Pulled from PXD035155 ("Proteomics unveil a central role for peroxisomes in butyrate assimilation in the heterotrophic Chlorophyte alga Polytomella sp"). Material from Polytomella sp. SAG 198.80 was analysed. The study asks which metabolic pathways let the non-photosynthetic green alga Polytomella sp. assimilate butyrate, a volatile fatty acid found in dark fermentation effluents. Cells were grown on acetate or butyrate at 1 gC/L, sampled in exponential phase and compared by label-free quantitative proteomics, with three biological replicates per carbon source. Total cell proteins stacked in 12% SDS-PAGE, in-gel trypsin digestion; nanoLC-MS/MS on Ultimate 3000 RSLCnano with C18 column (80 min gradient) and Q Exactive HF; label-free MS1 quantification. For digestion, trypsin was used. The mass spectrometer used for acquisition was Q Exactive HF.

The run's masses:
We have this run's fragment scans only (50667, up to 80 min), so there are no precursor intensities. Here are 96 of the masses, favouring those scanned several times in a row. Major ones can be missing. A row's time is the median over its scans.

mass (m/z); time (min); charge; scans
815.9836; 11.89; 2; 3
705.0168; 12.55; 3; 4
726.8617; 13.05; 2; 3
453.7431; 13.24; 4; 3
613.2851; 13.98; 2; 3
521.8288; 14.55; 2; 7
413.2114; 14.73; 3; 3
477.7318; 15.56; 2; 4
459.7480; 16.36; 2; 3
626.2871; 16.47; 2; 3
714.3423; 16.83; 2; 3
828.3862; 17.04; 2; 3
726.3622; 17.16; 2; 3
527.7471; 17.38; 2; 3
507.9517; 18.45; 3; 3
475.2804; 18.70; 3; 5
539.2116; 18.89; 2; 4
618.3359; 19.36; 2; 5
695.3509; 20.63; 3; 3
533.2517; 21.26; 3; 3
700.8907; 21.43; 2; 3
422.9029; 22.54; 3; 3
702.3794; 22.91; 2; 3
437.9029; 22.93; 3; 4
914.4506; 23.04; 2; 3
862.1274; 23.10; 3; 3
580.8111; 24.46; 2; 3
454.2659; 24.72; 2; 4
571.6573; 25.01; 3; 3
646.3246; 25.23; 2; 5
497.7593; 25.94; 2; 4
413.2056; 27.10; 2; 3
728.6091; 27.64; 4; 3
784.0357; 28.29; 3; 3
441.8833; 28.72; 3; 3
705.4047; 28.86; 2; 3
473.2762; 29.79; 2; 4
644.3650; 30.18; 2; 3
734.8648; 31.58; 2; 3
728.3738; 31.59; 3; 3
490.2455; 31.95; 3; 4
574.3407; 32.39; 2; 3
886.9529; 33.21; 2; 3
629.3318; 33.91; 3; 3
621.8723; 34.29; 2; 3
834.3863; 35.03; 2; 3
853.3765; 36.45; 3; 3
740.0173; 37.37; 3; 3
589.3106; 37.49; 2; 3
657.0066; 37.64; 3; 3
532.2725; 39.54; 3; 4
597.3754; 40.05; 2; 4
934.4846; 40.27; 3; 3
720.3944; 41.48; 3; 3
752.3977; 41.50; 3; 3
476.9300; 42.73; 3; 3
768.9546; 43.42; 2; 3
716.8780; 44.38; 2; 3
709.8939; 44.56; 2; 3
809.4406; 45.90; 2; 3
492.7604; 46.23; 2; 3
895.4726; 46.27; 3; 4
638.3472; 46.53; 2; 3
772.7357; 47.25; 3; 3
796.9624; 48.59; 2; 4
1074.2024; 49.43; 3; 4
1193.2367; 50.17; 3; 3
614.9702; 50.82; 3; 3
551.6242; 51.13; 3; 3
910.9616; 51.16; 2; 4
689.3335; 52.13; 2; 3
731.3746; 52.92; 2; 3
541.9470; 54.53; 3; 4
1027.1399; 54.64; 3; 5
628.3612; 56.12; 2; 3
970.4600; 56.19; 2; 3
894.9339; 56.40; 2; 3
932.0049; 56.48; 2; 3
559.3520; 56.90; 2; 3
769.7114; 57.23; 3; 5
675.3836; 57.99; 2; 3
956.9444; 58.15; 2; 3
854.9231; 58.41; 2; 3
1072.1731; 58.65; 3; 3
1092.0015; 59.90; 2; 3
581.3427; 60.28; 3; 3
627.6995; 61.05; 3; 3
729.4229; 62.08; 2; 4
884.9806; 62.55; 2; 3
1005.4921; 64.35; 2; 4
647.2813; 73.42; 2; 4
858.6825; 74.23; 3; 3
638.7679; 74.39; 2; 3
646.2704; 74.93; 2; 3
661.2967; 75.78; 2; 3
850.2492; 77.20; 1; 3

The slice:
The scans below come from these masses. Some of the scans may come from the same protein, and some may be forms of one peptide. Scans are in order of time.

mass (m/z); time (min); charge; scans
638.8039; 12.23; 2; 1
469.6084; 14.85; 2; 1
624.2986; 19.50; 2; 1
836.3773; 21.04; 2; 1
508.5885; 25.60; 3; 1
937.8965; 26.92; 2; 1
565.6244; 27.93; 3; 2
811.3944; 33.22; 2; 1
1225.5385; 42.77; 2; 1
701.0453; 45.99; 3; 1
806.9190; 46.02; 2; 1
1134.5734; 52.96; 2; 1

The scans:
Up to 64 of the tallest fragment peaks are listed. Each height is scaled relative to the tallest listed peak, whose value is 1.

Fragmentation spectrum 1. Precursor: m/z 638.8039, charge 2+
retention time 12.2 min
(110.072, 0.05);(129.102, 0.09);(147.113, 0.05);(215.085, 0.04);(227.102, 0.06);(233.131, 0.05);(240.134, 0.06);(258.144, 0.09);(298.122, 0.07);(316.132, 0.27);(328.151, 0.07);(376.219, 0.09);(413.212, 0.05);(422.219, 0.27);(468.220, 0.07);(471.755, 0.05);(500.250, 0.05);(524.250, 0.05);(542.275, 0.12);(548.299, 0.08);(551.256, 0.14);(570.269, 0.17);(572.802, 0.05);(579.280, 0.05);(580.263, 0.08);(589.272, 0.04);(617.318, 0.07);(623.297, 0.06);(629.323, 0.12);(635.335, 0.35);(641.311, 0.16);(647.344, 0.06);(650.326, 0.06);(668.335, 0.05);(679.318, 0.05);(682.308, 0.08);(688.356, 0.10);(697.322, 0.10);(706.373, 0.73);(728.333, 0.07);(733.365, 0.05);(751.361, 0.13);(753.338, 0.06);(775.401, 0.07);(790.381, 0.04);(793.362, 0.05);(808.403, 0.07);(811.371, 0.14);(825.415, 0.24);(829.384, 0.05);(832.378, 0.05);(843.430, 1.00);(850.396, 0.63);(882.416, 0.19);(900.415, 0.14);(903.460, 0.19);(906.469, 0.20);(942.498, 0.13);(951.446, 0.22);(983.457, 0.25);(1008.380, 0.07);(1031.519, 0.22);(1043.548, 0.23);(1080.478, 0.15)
Ion assignments: y1 +K = 147.113, y6 = 682.308, y7 +A = 753.338, y8 +P = 850.396, y9 +T = 951.446, y10 +E = 1080.478, y11 2+ +P = 589.272, y1-H2O = 129.102, y8-H2O = 832.378, y11-H2O 2+ = 580.263
Leading candidate: VPETPATSDMTK (99%)
Protein: anthranilate synthase (PPAR00522_LOCUS17232, A0A7S0YMU6, Polytomella parva)

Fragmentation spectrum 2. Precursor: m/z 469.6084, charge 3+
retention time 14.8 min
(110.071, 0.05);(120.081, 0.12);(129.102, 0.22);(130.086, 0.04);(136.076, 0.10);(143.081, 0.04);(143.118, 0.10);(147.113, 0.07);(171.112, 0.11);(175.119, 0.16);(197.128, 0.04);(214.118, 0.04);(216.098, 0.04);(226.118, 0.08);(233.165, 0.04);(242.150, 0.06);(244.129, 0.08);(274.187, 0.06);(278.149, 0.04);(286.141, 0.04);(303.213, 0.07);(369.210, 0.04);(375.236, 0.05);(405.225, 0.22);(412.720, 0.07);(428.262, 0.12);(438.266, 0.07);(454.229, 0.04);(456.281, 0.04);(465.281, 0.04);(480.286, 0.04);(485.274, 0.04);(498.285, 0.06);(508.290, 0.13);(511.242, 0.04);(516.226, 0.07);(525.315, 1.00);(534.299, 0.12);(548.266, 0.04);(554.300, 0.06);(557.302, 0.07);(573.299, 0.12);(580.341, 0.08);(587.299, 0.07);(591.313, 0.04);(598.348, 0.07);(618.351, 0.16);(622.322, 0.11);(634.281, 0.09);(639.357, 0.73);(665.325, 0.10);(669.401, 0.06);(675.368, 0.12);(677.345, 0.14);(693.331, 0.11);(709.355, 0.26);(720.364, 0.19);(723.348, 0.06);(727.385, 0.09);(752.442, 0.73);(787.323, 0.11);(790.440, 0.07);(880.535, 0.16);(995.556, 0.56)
Ion assignments: y1 +R = 175.119, y4 +PVG = 428.262, y5 +P = 525.315, y6 +N = 639.357, y7 +L = 752.442, y8 +K = 880.535, y9 +D = 995.556, y9 2+ = 498.285, b2 +VA = 171.112, b3 +A = 242.150, y5-NH3 = 508.290, a2 = 143.118, internal-AA = 143.081, internal-PV = 197.128, internal-AAA = 214.118, internal-DK = 244.129, internal-AVD = 286.141, internal-VDKL = 456.281
Leading candidate: VAAAVDKLNPPVGR (99%)
Protein: anthranilate synthase (PPAR00522_LOCUS17232, A0A7S0YMU6, Polytomella parva)

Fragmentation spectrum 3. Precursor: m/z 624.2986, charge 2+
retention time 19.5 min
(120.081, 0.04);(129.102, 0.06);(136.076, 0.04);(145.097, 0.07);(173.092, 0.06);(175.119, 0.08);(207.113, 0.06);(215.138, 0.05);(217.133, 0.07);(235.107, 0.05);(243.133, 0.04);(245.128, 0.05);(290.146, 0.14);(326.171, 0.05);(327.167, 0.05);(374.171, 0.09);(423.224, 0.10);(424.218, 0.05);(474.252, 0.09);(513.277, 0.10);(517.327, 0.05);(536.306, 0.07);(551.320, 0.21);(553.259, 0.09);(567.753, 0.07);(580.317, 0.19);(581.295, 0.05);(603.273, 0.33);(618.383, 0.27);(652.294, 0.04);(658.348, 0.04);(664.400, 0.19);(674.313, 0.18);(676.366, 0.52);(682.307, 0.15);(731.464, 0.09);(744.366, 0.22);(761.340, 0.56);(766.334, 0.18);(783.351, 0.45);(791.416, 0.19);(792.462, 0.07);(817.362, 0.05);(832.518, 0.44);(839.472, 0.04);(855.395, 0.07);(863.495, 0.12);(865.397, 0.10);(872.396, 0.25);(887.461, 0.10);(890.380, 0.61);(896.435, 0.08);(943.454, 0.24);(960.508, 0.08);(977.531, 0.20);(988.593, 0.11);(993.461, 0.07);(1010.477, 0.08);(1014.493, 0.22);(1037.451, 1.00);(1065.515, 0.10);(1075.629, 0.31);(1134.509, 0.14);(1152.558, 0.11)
Ion assignments: y1 +R = 175.119, y2 +D = 290.146, y5 +PTD = 603.273, y6 +A = 674.313, y7 +S = 761.340, y8 +E = 890.380, y9 +F = 1037.451, y10 +P = 1134.509, y10 2+ = 567.753, internal-PFE = 374.171, immonium F = 120.081
Leading candidate: LPFESAPTDDR (99%)
Protein: anthranilate synthase (PPAR00522_LOCUS17232, A0A7S0YMU6, Polytomella parva)

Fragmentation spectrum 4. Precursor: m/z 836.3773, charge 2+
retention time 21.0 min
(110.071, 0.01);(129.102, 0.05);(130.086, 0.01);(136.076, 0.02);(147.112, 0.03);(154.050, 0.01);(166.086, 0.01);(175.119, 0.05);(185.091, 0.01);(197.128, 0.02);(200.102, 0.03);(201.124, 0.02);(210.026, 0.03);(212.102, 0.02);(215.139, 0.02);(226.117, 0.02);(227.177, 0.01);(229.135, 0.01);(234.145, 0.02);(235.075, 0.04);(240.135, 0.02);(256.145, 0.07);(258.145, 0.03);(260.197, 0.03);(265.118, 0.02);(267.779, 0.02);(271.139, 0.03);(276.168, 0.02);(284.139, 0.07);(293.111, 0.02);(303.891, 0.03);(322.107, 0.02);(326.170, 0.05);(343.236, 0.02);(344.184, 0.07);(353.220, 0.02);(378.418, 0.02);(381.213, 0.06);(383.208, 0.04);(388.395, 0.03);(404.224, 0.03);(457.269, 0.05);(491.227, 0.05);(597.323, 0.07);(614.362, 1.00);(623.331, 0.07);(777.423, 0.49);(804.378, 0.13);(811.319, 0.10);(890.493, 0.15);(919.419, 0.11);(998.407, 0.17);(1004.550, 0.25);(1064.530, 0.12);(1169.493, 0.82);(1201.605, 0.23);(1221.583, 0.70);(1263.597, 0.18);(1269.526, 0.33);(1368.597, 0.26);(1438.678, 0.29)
Ion assignments: y1 +R = 175.119, y2 +T = 276.168, y3 +Q = 404.224, y5 +PL = 614.362, y6 +Y = 777.423, y8 +NL = 1004.550, b2 +SM[+15.9949] = 235.075, b3 +S = 322.107, precursor-CH4SO 2+ = 804.378, immonium Y = 136.076
Leading candidate: SM[+15.9949]SEGC[+57.0215]NLYPLQTR (99%)
Protein: anthranilate synthase (PPAR00522_LOCUS17232, A0A7S0YMU6, Polytomella parva)

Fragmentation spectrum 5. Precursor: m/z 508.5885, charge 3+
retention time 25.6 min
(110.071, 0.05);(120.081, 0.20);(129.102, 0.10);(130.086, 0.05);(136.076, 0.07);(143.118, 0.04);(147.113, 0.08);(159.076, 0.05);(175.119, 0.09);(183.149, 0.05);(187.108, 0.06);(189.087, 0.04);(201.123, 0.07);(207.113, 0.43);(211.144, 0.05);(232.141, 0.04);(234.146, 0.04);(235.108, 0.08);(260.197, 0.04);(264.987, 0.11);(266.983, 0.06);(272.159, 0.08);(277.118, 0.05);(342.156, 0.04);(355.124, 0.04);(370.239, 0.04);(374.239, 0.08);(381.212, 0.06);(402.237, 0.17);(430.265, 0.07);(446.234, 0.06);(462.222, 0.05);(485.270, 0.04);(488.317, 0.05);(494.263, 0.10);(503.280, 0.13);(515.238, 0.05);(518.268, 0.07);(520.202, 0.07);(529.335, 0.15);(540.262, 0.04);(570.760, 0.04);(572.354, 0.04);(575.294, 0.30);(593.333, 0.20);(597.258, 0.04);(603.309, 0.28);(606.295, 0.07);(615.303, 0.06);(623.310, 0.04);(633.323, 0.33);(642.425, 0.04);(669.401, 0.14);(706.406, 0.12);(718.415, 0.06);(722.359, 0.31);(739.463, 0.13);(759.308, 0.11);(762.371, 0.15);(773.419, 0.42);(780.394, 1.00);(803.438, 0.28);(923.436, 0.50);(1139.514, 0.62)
Ion assignments: y1 +K = 147.113, y2 +S = 234.146, y3 +F = 381.212, y4 +H = 518.268, y5 +G = 575.294, y6 +F = 722.359, y8 +SN = 923.436, y8 2+ = 462.222, y10 +SE = 1139.514, b2 +TG = 159.076, b3 +L = 272.159, y1-H2O = 129.102, y1-NH3 = 130.086, internal-FGH = 342.156, immonium H = 110.071, immonium F = 120.081
Leading candidate: TGLISESNFGHFSK (99%)
Protein: Pseudouridine synthase I TruA alpha/beta domain-containing protein (PPAR00522_LOCUS16661, A0A7S0VCX1, Polytomella parva)

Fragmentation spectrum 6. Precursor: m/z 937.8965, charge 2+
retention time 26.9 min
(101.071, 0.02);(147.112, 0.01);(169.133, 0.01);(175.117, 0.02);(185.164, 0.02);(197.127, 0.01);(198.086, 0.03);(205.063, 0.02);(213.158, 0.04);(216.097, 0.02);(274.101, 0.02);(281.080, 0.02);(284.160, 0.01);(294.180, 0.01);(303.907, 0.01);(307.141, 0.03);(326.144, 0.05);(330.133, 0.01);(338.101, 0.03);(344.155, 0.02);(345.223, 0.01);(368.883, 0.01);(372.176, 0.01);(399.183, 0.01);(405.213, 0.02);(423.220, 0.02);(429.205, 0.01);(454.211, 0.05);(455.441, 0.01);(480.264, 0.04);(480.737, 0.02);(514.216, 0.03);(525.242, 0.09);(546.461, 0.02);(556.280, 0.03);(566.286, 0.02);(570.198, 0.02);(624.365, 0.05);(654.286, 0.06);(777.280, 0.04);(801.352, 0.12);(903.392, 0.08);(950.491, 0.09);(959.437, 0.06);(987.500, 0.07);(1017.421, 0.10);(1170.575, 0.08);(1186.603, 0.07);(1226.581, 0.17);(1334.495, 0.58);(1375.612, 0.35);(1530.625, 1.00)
Ion assignments: y1 +K = 147.112, y2 +C[+57.0215] = 307.141, y3 +F = 454.211, y4 +A = 525.242, y5 +E = 654.286, y6 +F = 801.352, y8 +SE = 1017.421, y11 +SDD = 1334.495, y13 +PV = 1530.625, b2 +NT = 216.097, b3 +Q = 344.155, b2-H2O = 198.086, b3-H2O = 326.144, internal-PV-CO = 169.133, internal-PV = 197.127, internal-PVS = 284.160, internal-PVSD = 399.183, immonium Q = 101.071
Leading candidate: NTQPVSDDSEFEAFC[+57.0215]K picked at isotope +1 (99%)
Protein: anthranilate synthase (PPAR00522_LOCUS17232, A0A7S0YMU6, Polytomella parva)

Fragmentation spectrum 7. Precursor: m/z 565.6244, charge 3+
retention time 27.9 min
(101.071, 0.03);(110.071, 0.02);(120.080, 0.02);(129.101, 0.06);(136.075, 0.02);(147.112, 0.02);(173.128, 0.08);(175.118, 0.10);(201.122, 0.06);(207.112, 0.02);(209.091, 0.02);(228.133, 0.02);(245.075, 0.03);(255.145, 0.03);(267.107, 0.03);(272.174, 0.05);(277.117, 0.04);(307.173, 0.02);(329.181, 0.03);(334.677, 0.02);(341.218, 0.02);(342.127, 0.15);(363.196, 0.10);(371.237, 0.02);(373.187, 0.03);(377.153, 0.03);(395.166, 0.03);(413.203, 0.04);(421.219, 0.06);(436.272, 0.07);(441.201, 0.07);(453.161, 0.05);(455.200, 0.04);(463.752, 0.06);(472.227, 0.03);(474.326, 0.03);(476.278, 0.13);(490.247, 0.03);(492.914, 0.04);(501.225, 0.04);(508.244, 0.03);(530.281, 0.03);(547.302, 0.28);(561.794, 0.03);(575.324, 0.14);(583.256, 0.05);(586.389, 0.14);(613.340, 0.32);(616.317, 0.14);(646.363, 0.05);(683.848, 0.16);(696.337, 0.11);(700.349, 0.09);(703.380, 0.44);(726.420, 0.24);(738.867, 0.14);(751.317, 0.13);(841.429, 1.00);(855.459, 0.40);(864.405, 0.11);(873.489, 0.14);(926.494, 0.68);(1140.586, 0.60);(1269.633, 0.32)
Ion assignments: y1 +R = 175.118, y3 +TS = 363.196, y4 +L = 476.278, y5 +H = 613.340, y5 2+ = 307.173, y6 +L = 726.420, y7 +E = 855.459, y8 +A = 926.494, y8 2+ = 463.752, y10 +DV = 1140.586, y11 +E = 1269.633, y12 2+ +P = 683.848, b2 +SL = 201.122, b3 +Q = 329.181, y10-H2O 2+ = 561.794, y13-H2O 2+ = 738.867, a2 = 173.128, internal-ED = 245.075, internal-PED = 342.127, immonium Q = 101.071, immonium H = 110.071
Leading candidate: SLQPEDVAELHLTSR (99%)
Protein: Large ribosomal subunit protein uL5 C-terminal domain-containing protein (PPAR00522_LOCUS4088, A0A7S0UNN3, Polytomella parva)

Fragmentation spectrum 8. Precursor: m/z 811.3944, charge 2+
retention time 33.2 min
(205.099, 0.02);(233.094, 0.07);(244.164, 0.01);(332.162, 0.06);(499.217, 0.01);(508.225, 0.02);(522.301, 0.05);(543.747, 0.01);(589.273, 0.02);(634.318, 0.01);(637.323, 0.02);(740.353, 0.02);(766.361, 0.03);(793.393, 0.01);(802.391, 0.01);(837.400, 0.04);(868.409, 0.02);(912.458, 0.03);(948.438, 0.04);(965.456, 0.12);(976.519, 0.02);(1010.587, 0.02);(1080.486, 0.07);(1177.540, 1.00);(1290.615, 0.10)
Ion assignments: y4 = 522.301, y5 +D = 637.323, y6 +E = 766.361, y7 +A = 837.400, y8 +Q = 965.456, y9 +D = 1080.486, y10 +P = 1177.540, y10 2+ = 589.273, y11 +I = 1290.615, b2 +TM = 233.094, b3 +V = 332.162, y8-NH3 = 948.438, a2 = 205.099, precursor-H2O 2+ = 802.391
Leading candidate: TMVIPDQAEDALYR (99%)
Protein: anthranilate synthase (PPAR00522_LOCUS17232, A0A7S0YMU6, Polytomella parva)

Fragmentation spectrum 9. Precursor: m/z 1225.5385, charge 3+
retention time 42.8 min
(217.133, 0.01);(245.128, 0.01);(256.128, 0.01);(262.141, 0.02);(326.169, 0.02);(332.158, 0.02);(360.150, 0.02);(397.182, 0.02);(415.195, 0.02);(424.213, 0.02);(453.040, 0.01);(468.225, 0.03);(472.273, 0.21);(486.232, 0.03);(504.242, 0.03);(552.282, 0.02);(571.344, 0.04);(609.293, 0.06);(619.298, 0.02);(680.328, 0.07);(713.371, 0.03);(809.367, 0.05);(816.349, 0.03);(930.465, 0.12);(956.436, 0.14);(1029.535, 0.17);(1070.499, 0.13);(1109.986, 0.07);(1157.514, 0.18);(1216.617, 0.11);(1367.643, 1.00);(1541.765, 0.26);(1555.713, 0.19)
Ion assignments: y2 +DK = 262.141, y4 +PL = 472.273, y5 +V = 571.344, y8 +ETE = 930.465, y9 +V = 1029.535, y14 = 1541.765, internal-TGP = 256.128, internal-EVP = 326.169, internal-FPS = 332.158, internal-PDF = 360.150, internal-WVE-H2O = 397.182, internal-WVE = 415.195, internal-AWVE = 486.232
Leading candidate: STGPSTSADSSNNAHNEDPDFPSAAWVETEVPLDK picked at isotope +2 (20%); STGPSTSADSSNNAHN[+0.9840]EDPDFPSAAWVETEVPLDK picked at isotope +1 (10%); STGPSTSADSSNN[+0.9840]AHNEDPDFPSAAWVETEVPLDK picked at isotope +1 (10%); STGPSTSADSSN[+0.9840]NAHNEDPDFPSAAWVETEVPLDK picked at isotope +1 (10%); something unlisted (50%)
Either deamidation, or the instrument picked a heavier isotope.
Protein: TIP41-like protein (PPAR00522_LOCUS7230, A0A6U0V0Z3, Polytomella parva), if the peptide is right

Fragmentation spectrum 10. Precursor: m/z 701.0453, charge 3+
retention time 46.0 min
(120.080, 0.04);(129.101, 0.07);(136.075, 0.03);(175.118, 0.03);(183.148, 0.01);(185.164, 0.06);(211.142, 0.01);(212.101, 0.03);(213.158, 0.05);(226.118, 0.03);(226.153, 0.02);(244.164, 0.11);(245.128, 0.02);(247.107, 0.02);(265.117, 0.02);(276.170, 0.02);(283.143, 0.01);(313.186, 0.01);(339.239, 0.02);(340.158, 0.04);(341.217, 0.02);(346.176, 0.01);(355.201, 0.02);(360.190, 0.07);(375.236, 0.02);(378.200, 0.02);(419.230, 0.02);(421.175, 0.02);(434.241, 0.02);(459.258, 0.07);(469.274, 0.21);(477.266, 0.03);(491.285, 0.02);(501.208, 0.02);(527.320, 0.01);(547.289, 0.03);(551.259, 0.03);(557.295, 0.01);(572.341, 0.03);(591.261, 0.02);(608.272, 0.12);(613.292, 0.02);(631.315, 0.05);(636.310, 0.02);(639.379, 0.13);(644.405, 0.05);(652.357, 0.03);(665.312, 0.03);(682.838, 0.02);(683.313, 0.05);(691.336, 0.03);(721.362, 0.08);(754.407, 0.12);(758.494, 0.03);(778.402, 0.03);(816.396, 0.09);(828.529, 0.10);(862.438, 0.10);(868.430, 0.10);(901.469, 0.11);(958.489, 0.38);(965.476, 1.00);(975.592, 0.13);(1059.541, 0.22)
Ion assignments: y2 +PK = 244.164, y4 +PQ = 469.274, y6 +GL = 639.379, y7 +D = 754.407, y8 +F = 901.469, y9 +G = 958.489, y10 +T = 1059.541, b2 +LV = 213.158, b4 +YT = 477.266, y1-H2O = 129.101, y2-H2O = 226.153, y13-NH3 2+ = 691.336, b4-H2O = 459.258, b5-H2O = 572.341, a2 = 185.164, internal-PNQ = 340.158, internal-YTI-H2O = 360.190, internal-YTI = 378.200, internal-YTIL = 491.285, immonium F = 120.080, immonium Y = 136.075
Leading candidate: LVYTILPNQTGFDGLPQPK (99%)
Protein: Large ribosomal subunit protein uL5 C-terminal domain-containing protein (PPAR00522_LOCUS4088, A0A7S0UNN3, Polytomella parva)

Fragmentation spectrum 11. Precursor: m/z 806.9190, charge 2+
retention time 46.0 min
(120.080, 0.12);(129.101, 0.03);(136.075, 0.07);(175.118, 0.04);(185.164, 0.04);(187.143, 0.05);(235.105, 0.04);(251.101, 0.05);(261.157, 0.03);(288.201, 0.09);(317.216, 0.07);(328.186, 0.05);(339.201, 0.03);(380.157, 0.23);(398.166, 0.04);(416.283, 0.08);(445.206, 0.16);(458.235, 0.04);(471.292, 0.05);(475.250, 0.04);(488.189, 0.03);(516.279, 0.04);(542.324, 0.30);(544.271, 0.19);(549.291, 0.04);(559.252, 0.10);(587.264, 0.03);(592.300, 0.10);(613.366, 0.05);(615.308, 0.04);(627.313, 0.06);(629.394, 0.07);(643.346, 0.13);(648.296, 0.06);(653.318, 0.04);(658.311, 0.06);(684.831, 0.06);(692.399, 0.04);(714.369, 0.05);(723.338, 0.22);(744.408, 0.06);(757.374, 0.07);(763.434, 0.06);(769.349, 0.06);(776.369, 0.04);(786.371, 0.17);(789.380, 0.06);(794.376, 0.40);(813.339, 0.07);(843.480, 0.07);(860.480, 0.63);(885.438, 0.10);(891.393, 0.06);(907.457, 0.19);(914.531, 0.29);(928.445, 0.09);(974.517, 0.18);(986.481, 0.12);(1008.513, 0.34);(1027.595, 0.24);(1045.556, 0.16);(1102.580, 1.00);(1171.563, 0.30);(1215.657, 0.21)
Ion assignments: y3 +VAK = 317.216, y4 +V = 416.283, y6 +FE = 692.399, y7 +A = 763.434, y8 +P = 860.480, y9 +N = 974.517, y10 +A = 1045.556, y11 +G = 1102.580, y12 +L = 1215.657, b2 +YS = 251.101, b3 +F = 398.166, y1-H2O = 129.101, b3-H2O = 380.157, internal-EVV = 328.186, internal-PAFE = 445.206, internal-FEVV = 475.250, internal-PAFEV = 544.271, immonium F = 120.080, immonium Y = 136.075
Leading candidate: YSFLGANPAFEVVAK (99%)
Protein: anthranilate synthase (PPAR00522_LOCUS17232, A0A7S0YMU6, Polytomella parva)

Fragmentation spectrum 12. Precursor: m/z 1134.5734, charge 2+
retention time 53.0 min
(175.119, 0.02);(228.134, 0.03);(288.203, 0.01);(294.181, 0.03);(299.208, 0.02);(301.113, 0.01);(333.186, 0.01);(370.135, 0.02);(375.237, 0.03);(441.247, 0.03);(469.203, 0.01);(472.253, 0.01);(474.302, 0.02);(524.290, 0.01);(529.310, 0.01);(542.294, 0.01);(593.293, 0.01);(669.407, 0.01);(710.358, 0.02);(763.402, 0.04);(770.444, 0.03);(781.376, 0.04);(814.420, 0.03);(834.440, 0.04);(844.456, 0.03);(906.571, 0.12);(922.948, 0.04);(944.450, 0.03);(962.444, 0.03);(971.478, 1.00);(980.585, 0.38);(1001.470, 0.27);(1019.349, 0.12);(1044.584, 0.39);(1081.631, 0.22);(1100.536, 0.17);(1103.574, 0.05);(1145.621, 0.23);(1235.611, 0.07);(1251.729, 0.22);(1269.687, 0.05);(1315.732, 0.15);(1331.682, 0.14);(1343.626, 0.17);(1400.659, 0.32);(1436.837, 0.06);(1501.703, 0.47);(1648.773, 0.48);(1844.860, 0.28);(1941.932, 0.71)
Ion assignments: y1 +R = 175.119, y3 +TV = 375.237, y6 +GYD = 710.358, y7 +A = 781.376, y8 +Y = 944.450, y9 +G = 1001.470, y10 +V = 1100.536, y12 +GW = 1343.626, y13 +G = 1400.659, y14 +T = 1501.703, y15 +F = 1648.773, y17 +PV = 1844.860, y17 2+ = 922.948, y18 +P = 1941.932, y18 2+ = 971.478, b3 +VAG = 228.134, y4-H2O = 472.253, internal-VPP = 294.181, internal-PPVF = 441.247, internal-PPVFT = 542.294
Leading candidate: VAGVPPVFTGGWVGYAGYDTVR (99%)
Protein: anthranilate synthase (PPAR00522_LOCUS17232, A0A7S0YMU6, Polytomella parva)

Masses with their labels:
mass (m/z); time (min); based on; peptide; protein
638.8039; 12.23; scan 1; VPETPATSDMTK; anthranilate synthase (A0A7S0YMU6)
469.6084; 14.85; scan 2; VAAAVDKLNPPVGR; anthranilate synthase (A0A7S0YMU6)
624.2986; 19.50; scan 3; LPFESAPTDDR; anthranilate synthase (A0A7S0YMU6)
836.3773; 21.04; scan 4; SM[+15.9949]SEGC[+57.0215]NLYPLQTR; anthranilate synthase (A0A7S0YMU6)
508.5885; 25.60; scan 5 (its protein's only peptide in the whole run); TGLISESNFGHFSK; Pseudouridine synthase I TruA alpha/beta domain-containing protein (A0A7S0VCX1) (rests on one peptide)
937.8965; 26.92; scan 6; NTQPVSDDSEFEAFC[+57.0215]K picked at isotope +1; anthranilate synthase (A0A7S0YMU6)
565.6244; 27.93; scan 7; SLQPEDVAELHLTSR; Large ribosomal subunit protein uL5 C-terminal domain-containing protein (A0A7S0UNN3)
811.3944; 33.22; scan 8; TMVIPDQAEDALYR; anthranilate synthase (A0A7S0YMU6)
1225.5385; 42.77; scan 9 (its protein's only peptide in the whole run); STGPSTSADSSNNAHNEDPDFPSAAWVETEVPLDK picked at isotope +2 (only a guess); TIP41-like protein (A0A6U0V0Z3), if the peptide is right (rests on one peptide)
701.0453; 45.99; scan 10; LVYTILPNQTGFDGLPQPK; Large ribosomal subunit protein uL5 C-terminal domain-containing protein (A0A7S0UNN3)
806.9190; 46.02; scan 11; YSFLGANPAFEVVAK; anthranilate synthase (A0A7S0YMU6)
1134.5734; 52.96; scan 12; VAGVPPVFTGGWVGYAGYDTVR; anthranilate synthase (A0A7S0YMU6)

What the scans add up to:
- Scans 1, 2, 3, 4, 6, 8, 11 and 12: 8 peptides of anthranilate synthase (PPAR00522_LOCUS17232, A0A7S0YMU6, Polytomella parva). These scans cover residues 69-98, 138-152, 190-211, 218-228, 279-292, 309-320 and 542-555 of its 628 residues.
- Scans 7 and 10: 2 peptides of Large ribosomal subunit protein uL5 C-terminal domain-containing protein (PPAR00522_LOCUS4088, A0A7S0UNN3, Polytomella parva). These scans cover residues 52-66 and 166-184 of its 252 residues.